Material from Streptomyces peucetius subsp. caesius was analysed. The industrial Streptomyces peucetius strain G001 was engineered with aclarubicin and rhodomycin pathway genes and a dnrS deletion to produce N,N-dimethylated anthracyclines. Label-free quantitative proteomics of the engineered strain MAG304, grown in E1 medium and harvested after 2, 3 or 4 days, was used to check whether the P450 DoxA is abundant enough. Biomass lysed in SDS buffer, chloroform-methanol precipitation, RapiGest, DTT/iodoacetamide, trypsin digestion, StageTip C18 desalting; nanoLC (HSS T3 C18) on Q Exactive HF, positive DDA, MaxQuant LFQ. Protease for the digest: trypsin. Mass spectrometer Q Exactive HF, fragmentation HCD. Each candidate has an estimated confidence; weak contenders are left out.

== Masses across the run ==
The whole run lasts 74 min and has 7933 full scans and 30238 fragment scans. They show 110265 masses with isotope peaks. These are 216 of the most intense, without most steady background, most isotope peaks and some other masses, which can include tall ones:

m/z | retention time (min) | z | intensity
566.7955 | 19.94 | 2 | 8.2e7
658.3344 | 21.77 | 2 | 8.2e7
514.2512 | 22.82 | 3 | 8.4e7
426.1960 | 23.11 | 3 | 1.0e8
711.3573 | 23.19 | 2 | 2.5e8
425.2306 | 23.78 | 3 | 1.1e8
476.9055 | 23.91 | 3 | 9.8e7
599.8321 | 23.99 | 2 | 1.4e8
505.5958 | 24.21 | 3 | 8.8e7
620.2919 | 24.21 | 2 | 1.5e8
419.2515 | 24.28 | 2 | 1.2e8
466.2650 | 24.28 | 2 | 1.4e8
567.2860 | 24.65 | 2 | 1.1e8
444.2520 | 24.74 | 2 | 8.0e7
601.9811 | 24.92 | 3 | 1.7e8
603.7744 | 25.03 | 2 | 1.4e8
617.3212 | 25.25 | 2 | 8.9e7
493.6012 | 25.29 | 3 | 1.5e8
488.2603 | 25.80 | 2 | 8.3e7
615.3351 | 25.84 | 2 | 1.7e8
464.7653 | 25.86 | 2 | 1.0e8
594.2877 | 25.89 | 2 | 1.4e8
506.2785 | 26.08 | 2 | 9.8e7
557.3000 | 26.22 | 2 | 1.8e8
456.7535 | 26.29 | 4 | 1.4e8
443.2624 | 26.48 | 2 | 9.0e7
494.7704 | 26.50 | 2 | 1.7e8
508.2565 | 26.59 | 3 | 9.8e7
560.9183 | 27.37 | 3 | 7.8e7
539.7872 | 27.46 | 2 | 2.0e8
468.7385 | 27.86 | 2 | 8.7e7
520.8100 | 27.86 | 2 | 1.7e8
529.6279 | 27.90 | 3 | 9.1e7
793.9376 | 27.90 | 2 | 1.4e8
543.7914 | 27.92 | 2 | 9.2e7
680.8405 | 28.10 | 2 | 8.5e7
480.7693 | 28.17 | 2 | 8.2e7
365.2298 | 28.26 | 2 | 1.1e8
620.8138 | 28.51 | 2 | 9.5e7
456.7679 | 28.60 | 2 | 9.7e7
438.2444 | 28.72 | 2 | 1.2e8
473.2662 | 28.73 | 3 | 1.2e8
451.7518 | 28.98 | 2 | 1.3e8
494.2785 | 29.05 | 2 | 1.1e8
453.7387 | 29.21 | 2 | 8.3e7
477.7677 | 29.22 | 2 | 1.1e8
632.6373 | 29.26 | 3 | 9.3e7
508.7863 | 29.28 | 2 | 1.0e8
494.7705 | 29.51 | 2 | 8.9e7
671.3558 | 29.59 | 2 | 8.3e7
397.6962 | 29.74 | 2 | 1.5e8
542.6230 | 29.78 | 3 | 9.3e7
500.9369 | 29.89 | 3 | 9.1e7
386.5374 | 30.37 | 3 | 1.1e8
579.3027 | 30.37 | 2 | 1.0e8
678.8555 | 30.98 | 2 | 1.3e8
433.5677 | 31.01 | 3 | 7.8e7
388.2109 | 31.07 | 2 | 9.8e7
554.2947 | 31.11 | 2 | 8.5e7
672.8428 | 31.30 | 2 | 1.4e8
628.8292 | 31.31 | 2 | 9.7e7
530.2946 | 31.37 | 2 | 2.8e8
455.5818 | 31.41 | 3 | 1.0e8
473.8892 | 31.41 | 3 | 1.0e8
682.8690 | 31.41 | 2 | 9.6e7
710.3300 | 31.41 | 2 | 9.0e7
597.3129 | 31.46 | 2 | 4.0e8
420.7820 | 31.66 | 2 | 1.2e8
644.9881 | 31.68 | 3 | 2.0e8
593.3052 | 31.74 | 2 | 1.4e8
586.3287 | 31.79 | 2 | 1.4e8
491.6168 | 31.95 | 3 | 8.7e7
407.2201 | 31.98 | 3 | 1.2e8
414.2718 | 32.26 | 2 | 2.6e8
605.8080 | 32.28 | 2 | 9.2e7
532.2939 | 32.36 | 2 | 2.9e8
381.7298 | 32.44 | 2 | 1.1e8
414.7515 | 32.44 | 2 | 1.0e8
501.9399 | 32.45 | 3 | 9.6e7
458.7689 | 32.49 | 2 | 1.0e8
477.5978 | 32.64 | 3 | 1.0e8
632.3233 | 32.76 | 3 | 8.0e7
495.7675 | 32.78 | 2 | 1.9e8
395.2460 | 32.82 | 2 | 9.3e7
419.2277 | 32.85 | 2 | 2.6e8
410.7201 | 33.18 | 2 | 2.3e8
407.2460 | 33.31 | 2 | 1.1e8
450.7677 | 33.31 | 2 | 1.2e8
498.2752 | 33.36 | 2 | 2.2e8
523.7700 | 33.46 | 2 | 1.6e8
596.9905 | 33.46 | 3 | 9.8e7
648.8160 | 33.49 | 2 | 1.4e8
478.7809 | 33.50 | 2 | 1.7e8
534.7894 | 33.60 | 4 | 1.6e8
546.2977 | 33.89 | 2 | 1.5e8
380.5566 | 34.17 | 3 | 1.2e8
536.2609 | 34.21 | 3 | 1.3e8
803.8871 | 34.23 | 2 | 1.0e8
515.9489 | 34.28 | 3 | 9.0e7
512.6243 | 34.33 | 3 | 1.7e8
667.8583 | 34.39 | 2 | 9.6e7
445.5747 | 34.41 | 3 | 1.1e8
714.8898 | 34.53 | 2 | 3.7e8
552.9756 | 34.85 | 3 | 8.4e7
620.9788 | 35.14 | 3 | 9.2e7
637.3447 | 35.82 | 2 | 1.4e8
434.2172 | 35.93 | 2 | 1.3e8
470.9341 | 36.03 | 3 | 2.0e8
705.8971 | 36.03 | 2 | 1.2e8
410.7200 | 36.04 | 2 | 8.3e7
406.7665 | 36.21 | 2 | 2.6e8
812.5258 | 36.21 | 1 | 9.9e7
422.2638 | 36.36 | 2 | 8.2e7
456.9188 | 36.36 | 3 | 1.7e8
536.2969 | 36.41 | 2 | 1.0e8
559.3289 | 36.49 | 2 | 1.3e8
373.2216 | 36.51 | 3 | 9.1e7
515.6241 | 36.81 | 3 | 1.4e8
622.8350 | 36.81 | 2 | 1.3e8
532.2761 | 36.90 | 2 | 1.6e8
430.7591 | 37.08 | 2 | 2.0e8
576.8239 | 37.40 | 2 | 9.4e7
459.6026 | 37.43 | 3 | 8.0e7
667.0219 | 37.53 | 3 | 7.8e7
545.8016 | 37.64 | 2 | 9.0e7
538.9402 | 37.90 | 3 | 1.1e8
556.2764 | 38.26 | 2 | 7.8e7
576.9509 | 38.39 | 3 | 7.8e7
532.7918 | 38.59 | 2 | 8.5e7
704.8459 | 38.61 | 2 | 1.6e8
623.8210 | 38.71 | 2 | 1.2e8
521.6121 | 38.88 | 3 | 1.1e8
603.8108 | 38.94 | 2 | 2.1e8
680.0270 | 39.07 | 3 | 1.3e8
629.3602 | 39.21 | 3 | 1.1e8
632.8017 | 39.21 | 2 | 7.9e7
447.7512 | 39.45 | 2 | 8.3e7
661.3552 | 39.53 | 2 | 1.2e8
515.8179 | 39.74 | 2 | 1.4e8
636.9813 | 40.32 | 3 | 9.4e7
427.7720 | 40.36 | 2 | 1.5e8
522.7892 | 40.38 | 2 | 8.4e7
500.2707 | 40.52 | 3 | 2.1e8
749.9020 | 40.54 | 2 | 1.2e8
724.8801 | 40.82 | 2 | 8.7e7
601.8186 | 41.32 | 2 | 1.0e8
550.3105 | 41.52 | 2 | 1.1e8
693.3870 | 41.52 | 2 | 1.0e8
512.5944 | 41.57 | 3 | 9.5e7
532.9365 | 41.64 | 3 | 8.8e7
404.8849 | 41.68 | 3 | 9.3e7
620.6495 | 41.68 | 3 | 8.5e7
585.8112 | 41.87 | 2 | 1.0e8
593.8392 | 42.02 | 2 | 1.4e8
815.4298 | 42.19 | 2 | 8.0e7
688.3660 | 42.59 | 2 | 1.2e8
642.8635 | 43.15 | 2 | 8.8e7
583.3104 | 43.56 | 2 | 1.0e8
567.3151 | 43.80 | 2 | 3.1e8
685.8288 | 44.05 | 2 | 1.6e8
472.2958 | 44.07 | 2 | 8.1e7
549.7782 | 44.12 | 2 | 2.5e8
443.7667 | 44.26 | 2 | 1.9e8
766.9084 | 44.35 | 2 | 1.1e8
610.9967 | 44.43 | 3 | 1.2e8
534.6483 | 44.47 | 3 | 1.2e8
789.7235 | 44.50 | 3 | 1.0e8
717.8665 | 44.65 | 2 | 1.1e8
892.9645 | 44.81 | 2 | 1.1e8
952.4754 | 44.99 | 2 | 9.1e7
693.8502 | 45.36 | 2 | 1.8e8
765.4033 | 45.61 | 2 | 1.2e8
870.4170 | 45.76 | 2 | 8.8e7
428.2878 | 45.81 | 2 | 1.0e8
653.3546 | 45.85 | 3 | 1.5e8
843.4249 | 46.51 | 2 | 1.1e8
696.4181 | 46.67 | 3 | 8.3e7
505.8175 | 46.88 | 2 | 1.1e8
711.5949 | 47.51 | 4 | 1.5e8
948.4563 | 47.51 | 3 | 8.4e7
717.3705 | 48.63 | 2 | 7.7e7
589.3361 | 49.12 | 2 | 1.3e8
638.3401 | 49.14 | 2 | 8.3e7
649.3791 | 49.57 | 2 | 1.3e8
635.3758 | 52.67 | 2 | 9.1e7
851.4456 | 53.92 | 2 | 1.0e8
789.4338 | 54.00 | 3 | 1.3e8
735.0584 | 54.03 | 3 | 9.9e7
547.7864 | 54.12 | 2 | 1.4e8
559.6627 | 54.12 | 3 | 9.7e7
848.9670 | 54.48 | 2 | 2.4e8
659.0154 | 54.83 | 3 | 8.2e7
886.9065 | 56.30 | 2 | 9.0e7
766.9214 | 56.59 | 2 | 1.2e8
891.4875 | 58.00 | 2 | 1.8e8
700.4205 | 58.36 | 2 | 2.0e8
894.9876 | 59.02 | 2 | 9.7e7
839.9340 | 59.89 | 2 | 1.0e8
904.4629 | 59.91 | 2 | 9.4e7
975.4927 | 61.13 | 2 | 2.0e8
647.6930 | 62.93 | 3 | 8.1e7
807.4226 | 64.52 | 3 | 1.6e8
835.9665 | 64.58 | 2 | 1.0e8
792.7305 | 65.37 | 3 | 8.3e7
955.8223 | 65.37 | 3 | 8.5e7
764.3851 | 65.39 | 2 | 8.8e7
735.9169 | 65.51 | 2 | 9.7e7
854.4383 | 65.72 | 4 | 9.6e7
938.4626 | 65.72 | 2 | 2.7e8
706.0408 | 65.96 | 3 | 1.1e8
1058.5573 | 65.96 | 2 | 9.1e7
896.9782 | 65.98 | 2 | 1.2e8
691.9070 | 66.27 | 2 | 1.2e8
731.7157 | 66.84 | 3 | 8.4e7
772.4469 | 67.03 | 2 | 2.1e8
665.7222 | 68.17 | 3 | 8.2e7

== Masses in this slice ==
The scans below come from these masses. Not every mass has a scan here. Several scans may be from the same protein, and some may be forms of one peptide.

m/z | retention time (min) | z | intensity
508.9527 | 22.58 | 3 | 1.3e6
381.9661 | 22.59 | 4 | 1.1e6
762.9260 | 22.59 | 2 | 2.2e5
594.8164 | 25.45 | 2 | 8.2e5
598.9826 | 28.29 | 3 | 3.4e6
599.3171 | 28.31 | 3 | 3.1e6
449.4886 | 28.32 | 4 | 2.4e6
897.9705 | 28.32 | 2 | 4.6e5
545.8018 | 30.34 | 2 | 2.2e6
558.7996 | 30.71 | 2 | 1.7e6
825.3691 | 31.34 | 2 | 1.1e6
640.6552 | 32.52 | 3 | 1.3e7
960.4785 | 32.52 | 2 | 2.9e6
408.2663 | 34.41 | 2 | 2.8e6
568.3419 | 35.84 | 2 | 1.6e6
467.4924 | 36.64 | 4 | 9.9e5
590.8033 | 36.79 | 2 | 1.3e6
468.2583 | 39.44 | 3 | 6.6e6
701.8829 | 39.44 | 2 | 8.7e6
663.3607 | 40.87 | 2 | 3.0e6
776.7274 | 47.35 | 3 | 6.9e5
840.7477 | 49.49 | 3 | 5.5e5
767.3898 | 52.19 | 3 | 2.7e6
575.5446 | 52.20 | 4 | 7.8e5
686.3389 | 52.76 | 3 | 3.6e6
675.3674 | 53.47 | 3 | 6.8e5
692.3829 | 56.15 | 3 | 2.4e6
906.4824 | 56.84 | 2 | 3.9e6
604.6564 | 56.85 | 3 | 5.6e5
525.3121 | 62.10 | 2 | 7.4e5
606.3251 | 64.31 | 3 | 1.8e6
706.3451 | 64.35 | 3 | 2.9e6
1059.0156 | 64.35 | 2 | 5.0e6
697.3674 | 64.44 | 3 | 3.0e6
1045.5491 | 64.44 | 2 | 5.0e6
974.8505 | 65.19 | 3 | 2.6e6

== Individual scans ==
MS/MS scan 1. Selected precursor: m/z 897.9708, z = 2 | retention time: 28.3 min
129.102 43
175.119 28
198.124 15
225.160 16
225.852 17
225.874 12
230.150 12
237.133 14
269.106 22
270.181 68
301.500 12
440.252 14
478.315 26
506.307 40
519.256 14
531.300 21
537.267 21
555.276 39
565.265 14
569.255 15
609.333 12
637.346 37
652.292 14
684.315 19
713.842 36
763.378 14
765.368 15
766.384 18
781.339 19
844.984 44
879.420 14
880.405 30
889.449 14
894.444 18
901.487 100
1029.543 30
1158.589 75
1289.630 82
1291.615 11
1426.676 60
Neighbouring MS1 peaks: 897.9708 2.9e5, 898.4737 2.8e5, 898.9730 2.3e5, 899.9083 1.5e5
Rank 1: GVIVHMEQPSSVGGGGKR
Probability: 90%
Interpreted peaks:
m/z 129.102: a2
m/z 175.119: y1
m/z 237.133: internal VH
m/z 269.106: internal HM
m/z 270.181: b3
m/z 478.315: a5
m/z 506.307: b5
m/z 531.300: y6
m/z 637.346: b6
m/z 713.842: y14++
m/z 763.378: y15++
m/z 766.384: b7
m/z 889.449: prec-NH3++
m/z 894.444: b8
m/z 901.487: y10
m/z 1029.543: y11
m/z 1158.589: y12
m/z 1289.630: y13
m/z 1426.676: y14

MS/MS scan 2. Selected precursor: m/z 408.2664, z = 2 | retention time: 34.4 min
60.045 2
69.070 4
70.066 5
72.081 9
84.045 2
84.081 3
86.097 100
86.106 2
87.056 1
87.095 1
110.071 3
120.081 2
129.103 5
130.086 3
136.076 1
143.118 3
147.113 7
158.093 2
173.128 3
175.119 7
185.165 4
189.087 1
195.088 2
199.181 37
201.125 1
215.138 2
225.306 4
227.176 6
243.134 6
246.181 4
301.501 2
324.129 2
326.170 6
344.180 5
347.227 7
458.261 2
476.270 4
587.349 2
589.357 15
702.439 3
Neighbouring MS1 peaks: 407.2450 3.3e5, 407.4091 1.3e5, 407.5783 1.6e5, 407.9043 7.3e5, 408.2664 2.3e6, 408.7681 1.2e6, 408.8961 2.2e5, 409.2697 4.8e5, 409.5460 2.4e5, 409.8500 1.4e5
Rank 1: IILETVK
Probability: 99%
Interpreted peaks:
m/z 72.081: immonium V
m/z 84.045: immonium E-H2O
m/z 84.081: immonium K-NH3
m/z 86.097: immonium L/I
m/z 129.103: y1-H2O
m/z 130.086: y1-NH3
m/z 147.113: y1
m/z 173.128: internal TV-CO
m/z 199.181: a2
m/z 201.125: internal TV
m/z 215.138: internal LE-CO
m/z 227.176: b2
m/z 243.134: internal LE
m/z 246.181: y2
m/z 326.170: internal LET-H2O
m/z 344.180: internal LET
m/z 347.227: y3
m/z 458.261: y4-H2O
m/z 476.270: y4
m/z 589.357: y5
m/z 702.439: y6

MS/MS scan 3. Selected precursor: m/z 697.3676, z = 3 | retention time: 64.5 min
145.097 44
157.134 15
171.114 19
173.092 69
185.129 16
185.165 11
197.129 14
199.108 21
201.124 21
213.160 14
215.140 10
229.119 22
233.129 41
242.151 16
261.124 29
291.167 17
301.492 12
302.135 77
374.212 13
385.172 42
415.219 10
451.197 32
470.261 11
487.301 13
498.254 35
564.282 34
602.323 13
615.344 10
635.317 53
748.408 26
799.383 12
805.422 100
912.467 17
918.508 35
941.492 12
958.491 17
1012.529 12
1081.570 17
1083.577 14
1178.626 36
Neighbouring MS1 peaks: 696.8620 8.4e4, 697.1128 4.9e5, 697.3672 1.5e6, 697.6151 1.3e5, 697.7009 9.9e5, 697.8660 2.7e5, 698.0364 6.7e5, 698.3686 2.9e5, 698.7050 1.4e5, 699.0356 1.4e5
Rank 1: TAEIPTGELPYIGIALC(cam)GSK
Probability: 99%
Interpreted peaks:
m/z 145.097: a2
m/z 157.134: internal IA-CO
m/z 171.114: internal IG
m/z 173.092: b2
m/z 185.129: internal IA
m/z 199.108: internal PT
m/z 233.129: internal PY-CO
m/z 242.151: internal GIA
m/z 261.124: internal PY
m/z 291.167: y3
m/z 302.135: b3
m/z 385.172: internal PTGE
m/z 415.219: b4
m/z 451.197: y4
m/z 498.254: internal PTGEL
m/z 564.282: y5
m/z 635.317: y6
m/z 748.408: y7
m/z 799.383: b8
m/z 805.422: y8
m/z 912.467: b9
m/z 918.508: y9
m/z 1081.570: y10
m/z 1178.626: y11

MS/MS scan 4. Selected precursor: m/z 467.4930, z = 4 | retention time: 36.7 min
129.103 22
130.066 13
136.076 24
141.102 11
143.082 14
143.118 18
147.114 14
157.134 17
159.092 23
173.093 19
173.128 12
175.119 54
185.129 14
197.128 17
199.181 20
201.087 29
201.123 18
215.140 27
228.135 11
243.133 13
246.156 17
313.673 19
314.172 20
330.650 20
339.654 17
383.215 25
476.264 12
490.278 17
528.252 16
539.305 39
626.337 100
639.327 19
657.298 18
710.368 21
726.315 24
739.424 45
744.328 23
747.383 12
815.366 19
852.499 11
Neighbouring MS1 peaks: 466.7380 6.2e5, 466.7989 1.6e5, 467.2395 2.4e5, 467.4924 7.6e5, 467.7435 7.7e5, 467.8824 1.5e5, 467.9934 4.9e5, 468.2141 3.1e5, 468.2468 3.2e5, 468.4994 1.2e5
Rank 1: AAGRGDESAAELLSGVHAR
Probability: 99%
Interpreted peaks:
m/z 143.082: b2
m/z 173.093: internal AE-CO
m/z 173.128: internal LS-CO
m/z 175.119: y1
m/z 201.087: internal AE
m/z 201.123: internal LS
m/z 215.140: internal EL-CO
m/z 243.133: internal EL
m/z 246.156: y2
m/z 313.673: y6++
m/z 314.172: internal AEL
m/z 383.215: y3
m/z 528.252: b6
m/z 539.305: y5
m/z 626.337: y6
m/z 657.298: b7
m/z 726.315: b8-H2O
m/z 739.424: y7
m/z 744.328: b8
m/z 815.366: b9
m/z 852.499: y8

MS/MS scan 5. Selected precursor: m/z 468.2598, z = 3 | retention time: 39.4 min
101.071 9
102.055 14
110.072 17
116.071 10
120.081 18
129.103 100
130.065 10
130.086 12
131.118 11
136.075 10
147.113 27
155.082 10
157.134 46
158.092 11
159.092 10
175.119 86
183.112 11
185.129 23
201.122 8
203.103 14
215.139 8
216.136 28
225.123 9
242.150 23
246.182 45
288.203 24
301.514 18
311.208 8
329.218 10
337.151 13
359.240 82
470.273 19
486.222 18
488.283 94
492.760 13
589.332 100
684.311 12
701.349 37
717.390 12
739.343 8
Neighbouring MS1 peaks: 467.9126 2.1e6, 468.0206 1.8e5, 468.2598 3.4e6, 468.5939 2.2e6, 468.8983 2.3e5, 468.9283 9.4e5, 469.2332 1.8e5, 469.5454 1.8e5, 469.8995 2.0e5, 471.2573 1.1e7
Rank 1: SKLQEDLTEAIR
Probability: 90%
Interpreted peaks:
m/z 101.071: immonium Q
m/z 102.055: immonium E
m/z 157.134: internal AI-CO
m/z 158.092: y1-NH3
m/z 175.119: y1
m/z 185.129: internal AI
m/z 215.139: internal LT
m/z 216.136: b2
m/z 242.150: internal LQ
m/z 288.203: y2
m/z 311.208: b3-H2O
m/z 329.218: b3
m/z 359.240: y3
m/z 470.273: y4-H2O
m/z 486.222: internal LQED
m/z 488.283: y4
m/z 589.332: y5
m/z 701.349: b6

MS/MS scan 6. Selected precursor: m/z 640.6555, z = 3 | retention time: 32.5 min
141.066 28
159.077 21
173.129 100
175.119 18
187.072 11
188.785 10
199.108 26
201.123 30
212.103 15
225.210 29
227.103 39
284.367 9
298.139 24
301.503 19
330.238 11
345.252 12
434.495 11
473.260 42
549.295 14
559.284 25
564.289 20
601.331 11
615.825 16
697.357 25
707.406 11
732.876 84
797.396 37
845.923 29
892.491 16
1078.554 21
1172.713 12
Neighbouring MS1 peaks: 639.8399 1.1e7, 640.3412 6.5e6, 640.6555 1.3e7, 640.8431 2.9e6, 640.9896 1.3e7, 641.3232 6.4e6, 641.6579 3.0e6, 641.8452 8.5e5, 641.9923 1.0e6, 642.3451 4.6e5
Rank 1: GTAPEAYIGDSTRPETVR
Probability: 99%
Interpreted peaks:
m/z 141.066: b2-H2O
m/z 159.077: b2
m/z 175.119: y1
m/z 199.108: internal PE-CO
m/z 212.103: b3-H2O
m/z 227.103: internal PE
m/z 298.139: internal APE
m/z 473.260: y8++
m/z 559.284: y10++
m/z 564.289: y15+++
m/z 601.331: y5
m/z 615.825: y11++
m/z 697.357: y12++
m/z 732.876: y13++
m/z 797.396: y14++
m/z 845.923: y15++
Looks chimeric with: SLGENAQYAVVK, 2+, precursor 639.84. Ions: b2 201.123, y3 345.252, y6 707.406, y8 892.491, y10 1078.554

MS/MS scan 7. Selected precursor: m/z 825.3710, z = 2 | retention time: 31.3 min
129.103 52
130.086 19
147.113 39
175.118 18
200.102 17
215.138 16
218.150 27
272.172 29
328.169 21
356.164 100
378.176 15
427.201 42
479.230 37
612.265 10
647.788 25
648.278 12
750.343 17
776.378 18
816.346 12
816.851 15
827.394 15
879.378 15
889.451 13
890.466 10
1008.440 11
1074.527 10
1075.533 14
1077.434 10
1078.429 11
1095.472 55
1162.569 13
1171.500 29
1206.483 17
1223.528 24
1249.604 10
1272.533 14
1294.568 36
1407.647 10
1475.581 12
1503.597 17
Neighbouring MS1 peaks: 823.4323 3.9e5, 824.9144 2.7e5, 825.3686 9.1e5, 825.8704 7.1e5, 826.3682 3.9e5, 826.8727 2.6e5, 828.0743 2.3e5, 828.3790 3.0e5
Rank 1: C(pyrocam)VIAQSEERDTC(cam)AK
Probability: 75%
Interpreted peaks:
m/z 129.103: y1-H2O
m/z 130.086: y1-NH3
m/z 147.113: y1
m/z 200.102: internal AQ
m/z 218.150: y2
m/z 328.169: a3
m/z 356.164: b3
m/z 378.176: y3
m/z 427.201: b4
m/z 479.230: y4
m/z 612.265: y10++
m/z 647.788: y11++
m/z 750.343: y6
m/z 816.346: prec-H2O++
m/z 816.851: prec-NH3++
m/z 1008.440: y8
m/z 1078.429: y9-NH3
m/z 1095.472: y9
m/z 1171.500: b10
m/z 1206.483: y10-NH3
m/z 1223.528: y10
m/z 1272.533: b11
m/z 1294.568: y11
m/z 1407.647: y12
m/z 1503.597: b13

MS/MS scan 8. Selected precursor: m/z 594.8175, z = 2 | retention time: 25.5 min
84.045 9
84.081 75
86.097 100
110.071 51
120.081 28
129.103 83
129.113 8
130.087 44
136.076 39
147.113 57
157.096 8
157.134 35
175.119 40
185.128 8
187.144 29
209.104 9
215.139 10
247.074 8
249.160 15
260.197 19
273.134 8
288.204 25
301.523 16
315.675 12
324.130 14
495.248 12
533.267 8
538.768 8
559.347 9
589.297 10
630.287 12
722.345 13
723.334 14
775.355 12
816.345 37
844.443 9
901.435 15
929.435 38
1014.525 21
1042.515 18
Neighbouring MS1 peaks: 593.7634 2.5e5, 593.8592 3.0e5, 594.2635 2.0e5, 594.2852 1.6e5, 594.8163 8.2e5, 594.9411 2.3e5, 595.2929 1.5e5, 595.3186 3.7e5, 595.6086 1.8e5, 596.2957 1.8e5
Rank 1: GVSDRDGELLK
Probability: 99%
Source protein: Uncharacterized protein (OGH68_03815, A0ABY6I121)
Interpreted peaks:
m/z 84.045: immonium E-H2O
m/z 84.081: immonium K-NH3
m/z 86.097: immonium L/I
m/z 129.103: a2
m/z 129.113: immonium R
m/z 130.087: y1-NH3
m/z 147.113: y1
m/z 157.096: b2
m/z 260.197: y2
m/z 559.347: y5
m/z 630.287: b6
m/z 816.345: b8
m/z 901.435: a9
m/z 929.435: b9
m/z 1014.525: y9-H2O
m/z 1042.515: b10

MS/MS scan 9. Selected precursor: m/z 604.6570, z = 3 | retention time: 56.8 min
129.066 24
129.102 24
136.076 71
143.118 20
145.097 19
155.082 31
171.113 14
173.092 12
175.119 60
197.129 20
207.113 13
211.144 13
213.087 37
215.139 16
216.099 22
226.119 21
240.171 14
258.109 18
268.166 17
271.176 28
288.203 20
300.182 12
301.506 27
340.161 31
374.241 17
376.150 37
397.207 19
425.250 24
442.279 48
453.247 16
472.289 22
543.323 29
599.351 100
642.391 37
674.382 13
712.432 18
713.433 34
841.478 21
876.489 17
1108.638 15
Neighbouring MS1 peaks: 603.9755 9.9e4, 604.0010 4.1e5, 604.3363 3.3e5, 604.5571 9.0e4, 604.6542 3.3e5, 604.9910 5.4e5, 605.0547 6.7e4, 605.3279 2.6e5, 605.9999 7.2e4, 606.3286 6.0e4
Rank 1: TNPDYLPGIELPQNLK
Probability: 90%
Interpreted peaks:
m/z 129.102: y1-H2O
m/z 136.076: immonium Y
m/z 216.099: b2
m/z 268.166: internal LPG
m/z 300.182: y5++
m/z 340.161: internal PQN
m/z 374.241: y3
m/z 376.150: internal PDY
m/z 397.207: internal PGIE
m/z 453.247: internal LPQN
m/z 599.351: y5
m/z 712.432: y6
m/z 841.478: y7
m/z 1108.638: y10

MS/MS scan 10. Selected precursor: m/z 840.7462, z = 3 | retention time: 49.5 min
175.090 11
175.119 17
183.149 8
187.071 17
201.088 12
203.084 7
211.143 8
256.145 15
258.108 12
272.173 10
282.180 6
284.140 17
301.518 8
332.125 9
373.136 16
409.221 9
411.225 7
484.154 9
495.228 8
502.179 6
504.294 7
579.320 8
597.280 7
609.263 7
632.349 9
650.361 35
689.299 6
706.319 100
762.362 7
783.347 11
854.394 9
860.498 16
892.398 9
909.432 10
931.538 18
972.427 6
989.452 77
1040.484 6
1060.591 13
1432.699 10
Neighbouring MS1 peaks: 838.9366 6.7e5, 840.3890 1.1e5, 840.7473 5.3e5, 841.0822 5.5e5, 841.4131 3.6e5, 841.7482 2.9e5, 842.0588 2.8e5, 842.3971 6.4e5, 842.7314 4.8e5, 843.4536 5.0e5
Rank 1: AVHTLGAPLEAGEADVPWPC(cam)NSTK
Probability: 90%
Interpreted peaks:
m/z 183.149: internal PL-CO
m/z 187.071: internal GE
m/z 201.088: internal EA
m/z 211.143: internal PL
m/z 256.145: internal PW-CO
m/z 258.108: internal EAG
m/z 282.180: internal APL
m/z 284.140: internal PW
m/z 373.136: internal GEAD
m/z 409.221: b4
m/z 411.225: internal APLE
m/z 495.228: y8++
m/z 504.294: b5-H2O
m/z 579.320: b6
m/z 609.263: y5
m/z 632.349: b7-H2O
m/z 650.361: b7
m/z 689.299: y6-NH3
m/z 706.319: y6
m/z 860.498: b9
m/z 892.398: y7
m/z 972.427: y8-NH3
m/z 989.452: y8
m/z 1060.591: b11
m/z 1432.699: b15

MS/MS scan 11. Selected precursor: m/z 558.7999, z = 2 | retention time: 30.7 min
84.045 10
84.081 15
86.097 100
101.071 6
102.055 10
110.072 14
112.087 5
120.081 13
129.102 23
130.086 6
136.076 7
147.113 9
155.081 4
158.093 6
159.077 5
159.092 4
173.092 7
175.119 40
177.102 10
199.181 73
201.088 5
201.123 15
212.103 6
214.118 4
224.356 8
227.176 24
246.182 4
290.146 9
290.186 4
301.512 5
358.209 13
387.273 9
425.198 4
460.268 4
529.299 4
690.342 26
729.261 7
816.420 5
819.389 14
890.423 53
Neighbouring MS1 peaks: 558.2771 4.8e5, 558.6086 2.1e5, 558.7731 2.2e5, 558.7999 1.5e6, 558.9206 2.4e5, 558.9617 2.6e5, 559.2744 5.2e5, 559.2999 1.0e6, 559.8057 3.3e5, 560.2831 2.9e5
Rank 1: LIAEGTIEDR
Probability: 99%
Source protein: DEAD/DEAH box helicase (OGH68_34560, A0ABY6IKS4)
Interpreted peaks:
m/z 84.045: immonium E-H2O
m/z 86.097: immonium L/I
m/z 102.055: immonium E
m/z 112.087: immonium R-NH3
m/z 158.093: y1-NH3
m/z 159.077: internal GT
m/z 173.092: internal AE-CO
m/z 175.119: y1
m/z 199.181: a2
m/z 201.088: internal AE
m/z 227.176: b2
m/z 290.146: y2
m/z 690.342: y6
m/z 819.389: y7
m/z 890.423: y8

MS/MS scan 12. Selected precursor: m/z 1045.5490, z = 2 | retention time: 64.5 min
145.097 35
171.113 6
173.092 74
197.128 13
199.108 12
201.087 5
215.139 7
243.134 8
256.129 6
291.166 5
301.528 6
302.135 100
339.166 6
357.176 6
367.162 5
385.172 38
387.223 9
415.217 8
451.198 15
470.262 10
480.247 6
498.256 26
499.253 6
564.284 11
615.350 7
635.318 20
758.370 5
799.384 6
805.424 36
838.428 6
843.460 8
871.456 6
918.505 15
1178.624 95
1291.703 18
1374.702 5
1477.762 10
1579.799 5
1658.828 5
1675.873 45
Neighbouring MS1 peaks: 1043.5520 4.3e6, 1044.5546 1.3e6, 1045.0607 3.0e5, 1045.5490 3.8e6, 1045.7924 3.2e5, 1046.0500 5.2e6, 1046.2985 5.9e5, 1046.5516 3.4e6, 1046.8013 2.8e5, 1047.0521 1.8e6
Same neutral mass as scan 3, at another charge and at about the same time. The peaks in common include scan 3's b8, y3, y4, y5, y6, y8, y9 and y11.
Rank 1: TAEIPTGELPYIGIALC(cam)GSK
Probability: 99%
Interpreted peaks:
m/z 145.097: a2
m/z 171.113: internal IG
m/z 173.092: b2
m/z 199.108: internal PT
m/z 201.087: internal AE
m/z 215.139: internal EI-CO
m/z 243.134: internal EI
m/z 256.129: internal PTG
m/z 291.166: y3
m/z 302.135: b3
m/z 385.172: internal PTGE
m/z 387.223: a4
m/z 415.217: b4
m/z 451.198: y4
m/z 498.256: internal PTGEL
m/z 564.284: y5
m/z 615.350: internal PYIGIA
m/z 635.318: y6
m/z 799.384: b8
m/z 805.424: y8
m/z 918.505: y9
m/z 1178.624: y11
m/z 1291.703: y12
m/z 1477.762: y14
m/z 1675.873: y16

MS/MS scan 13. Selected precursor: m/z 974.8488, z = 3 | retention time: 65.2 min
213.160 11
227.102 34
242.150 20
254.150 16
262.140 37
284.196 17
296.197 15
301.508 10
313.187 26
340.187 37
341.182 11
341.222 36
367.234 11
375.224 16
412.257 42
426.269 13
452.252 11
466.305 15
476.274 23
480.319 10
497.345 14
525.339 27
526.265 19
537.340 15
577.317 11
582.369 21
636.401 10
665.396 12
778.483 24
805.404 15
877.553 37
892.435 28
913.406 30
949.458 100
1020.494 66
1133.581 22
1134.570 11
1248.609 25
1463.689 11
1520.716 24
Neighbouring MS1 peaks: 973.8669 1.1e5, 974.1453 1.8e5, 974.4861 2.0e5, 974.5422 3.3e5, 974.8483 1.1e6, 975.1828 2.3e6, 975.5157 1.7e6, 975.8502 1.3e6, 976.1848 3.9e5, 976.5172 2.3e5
Rank 1: VLQALGPVVPELWGGSADLAGSNNTTIDK
Probability: 99%
Interpreted peaks:
m/z 213.160: b2
m/z 227.102: internal PE
m/z 242.150: internal LQ
m/z 254.150: internal GPV
m/z 262.140: y2
m/z 296.197: internal PVV
m/z 313.187: internal LQA
m/z 340.187: internal PEL
m/z 341.222: b3
m/z 367.234: internal LGPV
m/z 375.224: y3
m/z 412.257: b4
m/z 426.269: internal LQAL
m/z 476.274: y4
m/z 497.345: a5
m/z 525.339: b5
m/z 526.265: internal PELW
m/z 577.317: y5
m/z 582.369: b6
m/z 778.483: b8
m/z 805.404: y7
m/z 877.553: b9
m/z 892.435: y8
m/z 949.458: y9
m/z 1020.494: y10
m/z 1133.581: y11
m/z 1248.609: y12
m/z 1463.689: y15
m/z 1520.716: y16

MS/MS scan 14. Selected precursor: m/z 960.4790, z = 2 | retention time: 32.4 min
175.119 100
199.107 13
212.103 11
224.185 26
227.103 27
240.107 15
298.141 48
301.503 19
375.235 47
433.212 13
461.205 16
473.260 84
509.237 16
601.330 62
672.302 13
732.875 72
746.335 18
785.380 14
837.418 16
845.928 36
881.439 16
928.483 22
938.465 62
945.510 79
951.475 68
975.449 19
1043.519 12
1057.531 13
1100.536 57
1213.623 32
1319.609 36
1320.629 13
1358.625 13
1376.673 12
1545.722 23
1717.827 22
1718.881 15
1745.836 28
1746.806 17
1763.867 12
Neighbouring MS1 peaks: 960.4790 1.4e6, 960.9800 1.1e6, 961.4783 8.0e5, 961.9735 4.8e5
Same neutral mass as scan 6, in a different charge state and at about the same time. The peaks in common include scan 6's y1, y5, y13++ and y15++.
Rank 1: GTAPEAYIGDSTRPETVR
Probability: 90%
Interpreted peaks:
m/z 175.119: y1
m/z 199.107: internal PE-CO
m/z 212.103: b3-H2O
m/z 227.103: internal PE
m/z 298.141: internal APE
m/z 375.235: y3
m/z 461.205: internal PEAY
m/z 509.237: b6-H2O
m/z 601.330: y5
m/z 672.302: b7-H2O
m/z 732.875: y13++
m/z 785.380: b8-H2O
m/z 845.928: y15++
m/z 881.439: y16++
m/z 928.483: y8-NH3
m/z 945.510: y8
m/z 951.475: prec-H2O++
m/z 975.449: b10
m/z 1043.519: y9-NH3
m/z 1100.536: y10-NH3
m/z 1213.623: y11-NH3
m/z 1376.673: y12-NH3
m/z 1545.722: b15
m/z 1745.836: b17

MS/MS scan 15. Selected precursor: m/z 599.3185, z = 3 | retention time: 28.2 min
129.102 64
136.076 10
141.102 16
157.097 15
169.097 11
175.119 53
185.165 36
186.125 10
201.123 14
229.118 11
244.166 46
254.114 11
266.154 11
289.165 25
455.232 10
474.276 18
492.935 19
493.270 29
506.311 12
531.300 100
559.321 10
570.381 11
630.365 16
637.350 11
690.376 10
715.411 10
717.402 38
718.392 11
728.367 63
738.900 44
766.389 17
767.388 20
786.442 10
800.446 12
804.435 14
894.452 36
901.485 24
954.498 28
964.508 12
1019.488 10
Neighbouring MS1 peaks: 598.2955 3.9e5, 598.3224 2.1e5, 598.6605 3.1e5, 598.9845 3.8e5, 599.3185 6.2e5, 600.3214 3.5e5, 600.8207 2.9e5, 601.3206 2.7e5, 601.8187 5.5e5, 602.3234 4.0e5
Rank 1: GVIVHMEQPSSVGGGGKR at M+1
Probability: 99%
Interpreted peaks:
m/z 129.102: a2
m/z 157.097: b2
m/z 175.119: y1
m/z 186.125: internal GK
m/z 266.154: y6++
m/z 474.276: y5
m/z 506.311: b5
m/z 531.300: y6
m/z 630.365: y7
m/z 637.350: b6
m/z 717.402: y8
m/z 766.389: b7
m/z 767.388: b7 iso1
m/z 804.435: y9
m/z 894.452: b8
m/z 901.485: y10

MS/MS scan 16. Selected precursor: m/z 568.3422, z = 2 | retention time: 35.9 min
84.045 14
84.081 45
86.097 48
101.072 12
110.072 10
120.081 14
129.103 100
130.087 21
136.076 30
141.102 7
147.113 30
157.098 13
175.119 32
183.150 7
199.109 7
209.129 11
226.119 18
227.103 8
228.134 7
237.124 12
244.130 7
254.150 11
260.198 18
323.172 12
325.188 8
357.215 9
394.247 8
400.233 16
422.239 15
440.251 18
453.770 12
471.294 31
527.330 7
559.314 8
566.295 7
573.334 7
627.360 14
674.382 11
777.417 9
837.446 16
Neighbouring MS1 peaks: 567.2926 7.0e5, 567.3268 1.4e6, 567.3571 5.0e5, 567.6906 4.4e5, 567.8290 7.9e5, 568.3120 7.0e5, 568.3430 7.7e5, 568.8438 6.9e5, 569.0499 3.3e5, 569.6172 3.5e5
Rank 1: GVDKTYLVLK
Probability: 65%
Source protein: CarD family transcriptional regulator (OGH68_16620, A0ABY6I7Y0), if the peptide is right
Interpreted peaks:
m/z 84.081: immonium K-NH3
m/z 86.097: immonium L/I
m/z 129.103: a2
m/z 130.087: y1-NH3
m/z 136.076: immonium Y
m/z 147.113: y1
m/z 157.098: b2
m/z 244.130: a3
m/z 260.198: y2
m/z 777.417: b7

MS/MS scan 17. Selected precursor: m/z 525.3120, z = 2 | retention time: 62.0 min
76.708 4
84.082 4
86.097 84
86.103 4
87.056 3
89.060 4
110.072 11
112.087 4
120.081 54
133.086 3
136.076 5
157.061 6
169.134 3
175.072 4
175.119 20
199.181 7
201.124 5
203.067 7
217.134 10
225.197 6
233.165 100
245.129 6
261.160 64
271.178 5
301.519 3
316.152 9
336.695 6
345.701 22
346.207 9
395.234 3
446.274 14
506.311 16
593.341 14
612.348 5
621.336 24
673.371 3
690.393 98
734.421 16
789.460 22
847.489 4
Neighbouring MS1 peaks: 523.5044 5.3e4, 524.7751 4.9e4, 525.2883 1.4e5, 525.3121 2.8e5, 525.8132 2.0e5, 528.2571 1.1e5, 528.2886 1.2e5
Rank 1: FIVPFTLGR
Probability: 99%
Interpreted peaks:
m/z 86.097: immonium L/I
m/z 112.087: immonium R-NH3
m/z 120.081: immonium F
m/z 175.119: y1
m/z 217.134: internal PF-CO
m/z 233.165: a2
m/z 245.129: internal PF
m/z 261.160: b2
m/z 336.695: y6-H2O++
m/z 345.701: y6++
m/z 395.234: y7++
m/z 446.274: y4
m/z 593.341: y5
m/z 673.371: y6-NH3
m/z 690.393: y6
m/z 789.460: y7

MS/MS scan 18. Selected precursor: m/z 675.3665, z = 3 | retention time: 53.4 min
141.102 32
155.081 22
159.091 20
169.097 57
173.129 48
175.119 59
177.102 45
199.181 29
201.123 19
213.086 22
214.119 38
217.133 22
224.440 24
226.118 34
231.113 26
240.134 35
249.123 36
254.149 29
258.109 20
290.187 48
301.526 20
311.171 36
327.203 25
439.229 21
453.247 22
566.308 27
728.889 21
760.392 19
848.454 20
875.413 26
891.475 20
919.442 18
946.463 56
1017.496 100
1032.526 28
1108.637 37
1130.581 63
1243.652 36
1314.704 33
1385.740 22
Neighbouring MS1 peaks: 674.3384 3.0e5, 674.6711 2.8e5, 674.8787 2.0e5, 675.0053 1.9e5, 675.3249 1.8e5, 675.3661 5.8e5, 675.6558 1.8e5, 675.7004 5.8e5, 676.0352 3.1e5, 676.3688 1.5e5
Rank 1: ASLGPAAAAALLAADEQEAKR
Probability: 99%
Interpreted peaks:
m/z 175.119: y1
m/z 214.119: internal AAA
m/z 226.118: internal GPA
m/z 240.134: internal PAA
m/z 254.149: b3-H2O
m/z 258.109: internal AAD
m/z 311.171: b4-H2O
m/z 327.203: internal AAAL
m/z 453.247: internal PAAAAA
m/z 728.889: y14++
m/z 760.392: y6
m/z 848.454: y17++
m/z 875.413: y7
m/z 946.463: y8
m/z 1017.496: y9
m/z 1130.581: y10
m/z 1243.652: y11
m/z 1314.704: y12
m/z 1385.740: y13

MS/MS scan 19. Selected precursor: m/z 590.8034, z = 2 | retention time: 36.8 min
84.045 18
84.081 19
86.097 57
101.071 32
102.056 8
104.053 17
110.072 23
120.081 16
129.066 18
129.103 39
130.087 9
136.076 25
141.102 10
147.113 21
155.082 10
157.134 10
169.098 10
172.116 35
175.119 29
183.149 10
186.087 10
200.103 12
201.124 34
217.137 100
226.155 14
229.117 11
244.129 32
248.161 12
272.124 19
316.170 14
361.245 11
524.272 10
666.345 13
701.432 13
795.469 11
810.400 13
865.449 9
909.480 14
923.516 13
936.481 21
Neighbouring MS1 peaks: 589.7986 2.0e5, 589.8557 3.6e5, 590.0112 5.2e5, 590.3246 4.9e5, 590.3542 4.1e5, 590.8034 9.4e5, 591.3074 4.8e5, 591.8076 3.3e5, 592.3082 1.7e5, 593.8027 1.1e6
Rank 1: MIAAQAAFETK
Probability: 90%
Interpreted peaks:
m/z 84.045: immonium E-H2O
m/z 84.081: immonium K-NH3
m/z 86.097: immonium L/I
m/z 101.071: immonium Q
m/z 102.056: immonium E
m/z 104.053: immonium M
m/z 120.081: immonium F
m/z 129.103: y1-H2O
m/z 130.087: y1-NH3
m/z 147.113: y1
m/z 217.137: a2
m/z 248.161: y2
m/z 316.170: b3
m/z 524.272: y4
m/z 666.345: y6
m/z 865.449: y8
m/z 936.481: y9

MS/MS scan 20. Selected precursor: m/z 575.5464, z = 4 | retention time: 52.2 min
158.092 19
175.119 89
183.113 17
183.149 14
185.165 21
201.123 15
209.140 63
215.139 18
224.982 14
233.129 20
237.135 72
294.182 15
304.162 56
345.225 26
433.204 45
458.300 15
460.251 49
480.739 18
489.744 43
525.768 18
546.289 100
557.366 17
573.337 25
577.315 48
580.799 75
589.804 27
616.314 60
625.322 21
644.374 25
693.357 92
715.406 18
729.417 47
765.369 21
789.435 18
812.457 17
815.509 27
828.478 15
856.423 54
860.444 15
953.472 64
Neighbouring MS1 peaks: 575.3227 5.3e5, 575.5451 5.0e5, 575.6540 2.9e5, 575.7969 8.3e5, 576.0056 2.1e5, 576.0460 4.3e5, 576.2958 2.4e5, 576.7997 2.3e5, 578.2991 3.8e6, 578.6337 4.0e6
Rank 1: HVLGGFHTELSAPPYFIEER
Probability: 99%
Interpreted peaks:
m/z 158.092: y1-NH3
m/z 175.119: y1
m/z 183.113: internal LS-H2O
m/z 201.123: internal LS
m/z 209.140: a2
m/z 237.135: b2
m/z 304.162: y2
m/z 433.204: y3
m/z 480.739: b9-H2O++
m/z 489.744: b9++
m/z 525.768: y8++
m/z 546.289: y4
m/z 580.799: b11-H2O++
m/z 589.804: b11++
m/z 616.314: b12-H2O++
m/z 625.322: b12++
m/z 693.357: y5
m/z 856.423: y6
m/z 953.472: y7

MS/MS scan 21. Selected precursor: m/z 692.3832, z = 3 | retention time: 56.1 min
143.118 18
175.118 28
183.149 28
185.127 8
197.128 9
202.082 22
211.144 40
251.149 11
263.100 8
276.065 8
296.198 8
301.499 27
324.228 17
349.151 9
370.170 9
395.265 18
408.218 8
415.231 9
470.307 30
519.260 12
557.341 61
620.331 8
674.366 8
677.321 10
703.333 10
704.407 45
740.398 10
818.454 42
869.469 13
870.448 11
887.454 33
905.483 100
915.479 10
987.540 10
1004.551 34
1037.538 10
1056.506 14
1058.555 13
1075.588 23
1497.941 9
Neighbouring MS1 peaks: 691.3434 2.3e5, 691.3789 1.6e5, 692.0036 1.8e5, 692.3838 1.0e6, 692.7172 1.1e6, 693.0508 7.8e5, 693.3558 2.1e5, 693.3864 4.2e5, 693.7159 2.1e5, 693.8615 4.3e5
Rank 1: FDKQGTPLLAVSNFSPVVR
Probability: 99%
Interpreted peaks:
m/z 175.118: y1
m/z 183.149: internal PL-CO
m/z 185.127: internal LA
m/z 197.128: internal PV
m/z 202.082: internal SN
m/z 211.144: internal PL
m/z 263.100: b2
m/z 296.198: internal PVV
m/z 324.228: internal PLL
m/z 349.151: internal SNF
m/z 395.265: internal PLLA
m/z 415.231: internal KQGT
m/z 470.307: y4
m/z 519.260: b4
m/z 557.341: y5
m/z 620.331: b12-H2O++
m/z 677.321: b6
m/z 704.407: y6
m/z 818.454: y7
m/z 887.454: b8
m/z 905.483: y8
m/z 1004.551: y9
m/z 1058.555: y10-NH3
m/z 1075.588: y10

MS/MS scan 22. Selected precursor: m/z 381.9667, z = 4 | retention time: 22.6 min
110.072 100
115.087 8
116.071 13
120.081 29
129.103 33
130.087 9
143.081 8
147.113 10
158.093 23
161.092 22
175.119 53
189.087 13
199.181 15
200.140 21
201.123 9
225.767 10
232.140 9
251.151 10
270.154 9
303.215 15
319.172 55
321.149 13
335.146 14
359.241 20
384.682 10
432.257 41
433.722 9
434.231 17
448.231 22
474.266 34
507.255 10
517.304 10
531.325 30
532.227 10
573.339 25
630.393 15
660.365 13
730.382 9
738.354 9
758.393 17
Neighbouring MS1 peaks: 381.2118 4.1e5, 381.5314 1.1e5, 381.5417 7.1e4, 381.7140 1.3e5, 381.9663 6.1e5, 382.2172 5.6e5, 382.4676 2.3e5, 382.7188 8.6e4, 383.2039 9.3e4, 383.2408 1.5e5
Rank 1: LLHEAGHHVVISGR
Probability: 99%
Interpreted peaks:
m/z 110.072: immonium H
m/z 158.093: y1-NH3
m/z 175.119: y1
m/z 199.181: a2
m/z 201.123: internal IS
m/z 232.140: y2
m/z 251.151: internal LH
m/z 319.172: y3
m/z 432.257: y4
m/z 448.231: b8++
m/z 531.325: y5
m/z 630.393: y6
m/z 758.393: b7

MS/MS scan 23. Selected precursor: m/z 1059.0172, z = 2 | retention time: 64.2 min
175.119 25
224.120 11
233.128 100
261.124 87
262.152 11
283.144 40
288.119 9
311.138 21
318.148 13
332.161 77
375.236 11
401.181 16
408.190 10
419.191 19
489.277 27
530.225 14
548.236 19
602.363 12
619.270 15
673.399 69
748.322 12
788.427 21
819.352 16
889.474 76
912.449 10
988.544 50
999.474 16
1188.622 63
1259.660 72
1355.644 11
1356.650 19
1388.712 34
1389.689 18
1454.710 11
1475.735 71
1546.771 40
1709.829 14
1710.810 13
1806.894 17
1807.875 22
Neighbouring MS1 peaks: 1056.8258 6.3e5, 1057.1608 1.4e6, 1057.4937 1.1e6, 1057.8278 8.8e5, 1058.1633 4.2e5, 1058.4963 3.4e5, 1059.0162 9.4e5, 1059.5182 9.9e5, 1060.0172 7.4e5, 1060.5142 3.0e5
Rank 1: FYPYASEAEAVTDALNLSR
Probability: 99%
Interpreted peaks:
m/z 175.119: y1
m/z 233.128: internal YP-CO
m/z 261.124: internal YP
m/z 262.152: y2
m/z 283.144: a2
m/z 288.119: internal ASE
m/z 311.138: b2
m/z 332.161: internal PYA
m/z 375.236: y3
m/z 408.190: b3
m/z 419.191: internal PYAS
m/z 489.277: y4
m/z 548.236: internal PYASE
m/z 602.363: y5
m/z 619.270: internal PYASEA
m/z 673.399: y6
m/z 788.427: y7
m/z 889.474: y8
m/z 988.544: y9
m/z 1188.622: y11
m/z 1259.660: y12
m/z 1388.712: y13
m/z 1475.735: y14
m/z 1546.771: y15
m/z 1709.829: y16
m/z 1806.894: y17

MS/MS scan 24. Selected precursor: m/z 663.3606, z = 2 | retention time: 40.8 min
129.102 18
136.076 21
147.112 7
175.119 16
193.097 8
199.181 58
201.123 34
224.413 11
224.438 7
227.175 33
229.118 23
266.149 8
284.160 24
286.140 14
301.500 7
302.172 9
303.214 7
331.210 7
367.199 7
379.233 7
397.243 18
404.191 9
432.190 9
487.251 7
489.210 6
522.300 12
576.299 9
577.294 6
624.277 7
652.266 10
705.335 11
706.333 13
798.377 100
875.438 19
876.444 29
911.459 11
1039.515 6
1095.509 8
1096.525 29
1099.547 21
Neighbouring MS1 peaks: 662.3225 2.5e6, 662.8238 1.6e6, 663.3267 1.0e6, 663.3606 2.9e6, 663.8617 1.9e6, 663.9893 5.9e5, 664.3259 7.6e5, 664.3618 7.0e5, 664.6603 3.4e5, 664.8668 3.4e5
Rank 1: ILSTLPGGGYGYK
Probability: 90%
Interpreted peaks:
m/z 129.102: y1-H2O
m/z 136.076: immonium Y
m/z 147.112: y1
m/z 199.181: a2
m/z 201.123: internal LS
m/z 227.175: b2
m/z 284.160: internal LST-H2O
m/z 302.172: internal LST
m/z 367.199: y3
m/z 397.243: b4-H2O
m/z 432.190: internal PGGGY
m/z 489.210: internal PGGGYG
m/z 798.377: y8
m/z 911.459: y9
m/z 1099.547: y11

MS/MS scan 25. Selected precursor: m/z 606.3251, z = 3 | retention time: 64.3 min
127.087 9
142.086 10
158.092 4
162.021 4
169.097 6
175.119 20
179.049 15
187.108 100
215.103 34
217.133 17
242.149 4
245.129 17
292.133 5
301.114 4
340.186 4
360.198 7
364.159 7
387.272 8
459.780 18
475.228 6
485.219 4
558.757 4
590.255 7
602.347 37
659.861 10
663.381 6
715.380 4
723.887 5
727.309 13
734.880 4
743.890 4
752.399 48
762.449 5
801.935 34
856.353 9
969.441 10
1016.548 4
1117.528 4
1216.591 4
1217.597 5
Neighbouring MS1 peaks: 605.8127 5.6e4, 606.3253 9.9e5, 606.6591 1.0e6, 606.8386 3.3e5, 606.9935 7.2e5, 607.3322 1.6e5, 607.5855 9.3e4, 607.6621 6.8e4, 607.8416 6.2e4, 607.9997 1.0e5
Rank 1: DVVGQDGLDRVFEVLR
Probability: 99%
Source protein: CarD family transcriptional regulator (OGH68_16620, A0ABY6I7Y0)
Interpreted peaks:
m/z 158.092: y1-NH3
m/z 175.119: y1
m/z 187.108: a2
m/z 215.103: b2
m/z 301.114: internal GQD
m/z 387.272: y3
m/z 459.780: y7++
m/z 602.347: y10++
m/z 659.861: y11++
m/z 663.381: y5
m/z 715.380: y12-NH3++
m/z 723.887: y12++
m/z 743.890: y13-NH3++
m/z 752.399: y13++
m/z 762.449: y6
m/z 801.935: y14++
m/z 1016.548: y8-NH3

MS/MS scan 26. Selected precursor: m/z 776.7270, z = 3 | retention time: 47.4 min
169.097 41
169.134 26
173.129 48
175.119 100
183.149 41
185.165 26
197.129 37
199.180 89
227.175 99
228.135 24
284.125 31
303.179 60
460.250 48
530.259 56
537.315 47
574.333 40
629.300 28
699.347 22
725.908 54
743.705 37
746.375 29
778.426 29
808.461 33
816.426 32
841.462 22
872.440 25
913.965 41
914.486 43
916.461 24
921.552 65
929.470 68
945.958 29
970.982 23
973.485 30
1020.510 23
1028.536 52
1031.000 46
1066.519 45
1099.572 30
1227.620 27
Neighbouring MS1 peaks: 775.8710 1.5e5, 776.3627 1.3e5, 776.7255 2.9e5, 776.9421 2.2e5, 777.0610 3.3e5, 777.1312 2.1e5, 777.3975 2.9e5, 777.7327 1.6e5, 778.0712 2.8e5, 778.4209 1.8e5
Rank 1: VPADNAEFVGVRDVVGQDGLDR
Probability: 90%
Source protein: CarD family transcriptional regulator (OGH68_16620, A0ABY6I7Y0)
Interpreted peaks:
m/z 169.134: a2
m/z 175.119: y1
m/z 197.129: b2
m/z 284.125: internal PAD
m/z 460.250: y4
m/z 816.426: y15++
m/z 872.440: y16-NH3++
m/z 916.461: y17++
m/z 973.485: y18++
m/z 1031.000: y19++
m/z 1066.519: y20++

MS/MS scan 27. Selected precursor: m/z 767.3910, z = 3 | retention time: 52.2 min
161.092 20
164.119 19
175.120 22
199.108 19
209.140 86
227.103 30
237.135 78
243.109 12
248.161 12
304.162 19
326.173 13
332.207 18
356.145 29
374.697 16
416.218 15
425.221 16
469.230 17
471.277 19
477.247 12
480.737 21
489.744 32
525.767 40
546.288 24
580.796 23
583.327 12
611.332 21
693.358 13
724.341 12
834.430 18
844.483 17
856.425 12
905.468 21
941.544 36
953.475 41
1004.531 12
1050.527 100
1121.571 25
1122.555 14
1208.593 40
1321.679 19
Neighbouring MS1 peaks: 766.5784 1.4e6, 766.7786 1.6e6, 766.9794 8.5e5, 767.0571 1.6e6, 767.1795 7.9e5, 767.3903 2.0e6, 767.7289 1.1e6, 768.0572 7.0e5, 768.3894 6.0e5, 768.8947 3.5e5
Rank 1: HVLGGFHTELSAPPYFIEER at M+1
Probability: 99%
Interpreted peaks:
m/z 175.120: y1
m/z 209.140: a2
m/z 237.135: b2
m/z 304.162: y2
m/z 332.207: b3-H2O
m/z 374.697: b7++
m/z 416.218: b8-H2O++
m/z 425.221: b8++
m/z 480.737: b9-H2O++
m/z 489.744: b9++
m/z 525.767: y8++
m/z 546.288: y4
m/z 580.796: b11-H2O++
m/z 611.332: b6
m/z 693.358: y5
m/z 856.425: y6
m/z 953.475: y7
m/z 1050.527: y8
m/z 1121.571: y9
m/z 1208.593: y10
m/z 1321.679: y11

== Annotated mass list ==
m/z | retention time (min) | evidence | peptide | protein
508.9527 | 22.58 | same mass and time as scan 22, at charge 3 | LLHEAGHHVVISGR | -
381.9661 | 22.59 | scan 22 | LLHEAGHHVVISGR | -
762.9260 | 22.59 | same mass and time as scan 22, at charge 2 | LLHEAGHHVVISGR | -
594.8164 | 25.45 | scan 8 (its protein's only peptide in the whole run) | GVSDRDGELLK | Uncharacterized protein (A0ABY6I121) (rests on one peptide)
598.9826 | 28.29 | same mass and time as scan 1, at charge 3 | GVIVHMEQPSSVGGGGKR | -
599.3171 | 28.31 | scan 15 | GVIVHMEQPSSVGGGGKR at M+1 | -
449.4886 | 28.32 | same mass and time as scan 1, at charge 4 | GVIVHMEQPSSVGGGGKR | -
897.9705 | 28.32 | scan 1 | GVIVHMEQPSSVGGGGKR | -
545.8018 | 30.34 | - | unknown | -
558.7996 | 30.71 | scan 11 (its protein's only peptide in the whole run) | LIAEGTIEDR | DEAD/DEAH box helicase (A0ABY6IKS4) (rests on one peptide)
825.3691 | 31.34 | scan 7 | C(pyrocam)VIAQSEERDTC(cam)AK (uncertain) | -
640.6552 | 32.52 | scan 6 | GTAPEAYIGDSTRPETVR | -
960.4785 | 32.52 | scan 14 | GTAPEAYIGDSTRPETVR | -
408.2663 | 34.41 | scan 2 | IILETVK | -
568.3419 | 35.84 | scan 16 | GVDKTYLVLK (uncertain) | CarD family transcriptional regulator (A0ABY6I7Y0), if the peptide is right
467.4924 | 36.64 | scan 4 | AAGRGDESAAELLSGVHAR | -
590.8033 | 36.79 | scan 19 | MIAAQAAFETK | -
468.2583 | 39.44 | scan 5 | SKLQEDLTEAIR | -
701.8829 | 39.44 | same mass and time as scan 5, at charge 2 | SKLQEDLTEAIR | -
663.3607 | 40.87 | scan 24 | ILSTLPGGGYGYK | -
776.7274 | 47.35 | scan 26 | VPADNAEFVGVRDVVGQDGLDR | CarD family transcriptional regulator (A0ABY6I7Y0)
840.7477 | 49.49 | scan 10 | AVHTLGAPLEAGEADVPWPC(cam)NSTK | -
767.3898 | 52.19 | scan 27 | HVLGGFHTELSAPPYFIEER at M+1 | -
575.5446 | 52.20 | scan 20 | HVLGGFHTELSAPPYFIEER | -
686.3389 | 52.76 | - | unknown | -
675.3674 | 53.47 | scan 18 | ASLGPAAAAALLAADEQEAKR | -
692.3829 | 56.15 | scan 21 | FDKQGTPLLAVSNFSPVVR | -
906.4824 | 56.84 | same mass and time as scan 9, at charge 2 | TNPDYLPGIELPQNLK | -
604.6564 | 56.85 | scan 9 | TNPDYLPGIELPQNLK | -
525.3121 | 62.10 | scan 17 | FIVPFTLGR | -
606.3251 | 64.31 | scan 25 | DVVGQDGLDRVFEVLR | CarD family transcriptional regulator (A0ABY6I7Y0)
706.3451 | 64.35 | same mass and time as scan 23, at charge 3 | FYPYASEAEAVTDALNLSR | -
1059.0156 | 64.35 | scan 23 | FYPYASEAEAVTDALNLSR | -
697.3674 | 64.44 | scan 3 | TAEIPTGELPYIGIALC(cam)GSK | -
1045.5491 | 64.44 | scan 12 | TAEIPTGELPYIGIALC(cam)GSK | -
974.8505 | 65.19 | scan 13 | VLQALGPVVPELWGGSADLAGSNNTTIDK | -

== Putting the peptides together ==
- Scans 25 and 26: 2 peptides of CarD family transcriptional regulator (OGH68_16620, A0ABY6I7Y0). These scans cover residues 48-75 of its 160 residues. Scan 16 may belong here too.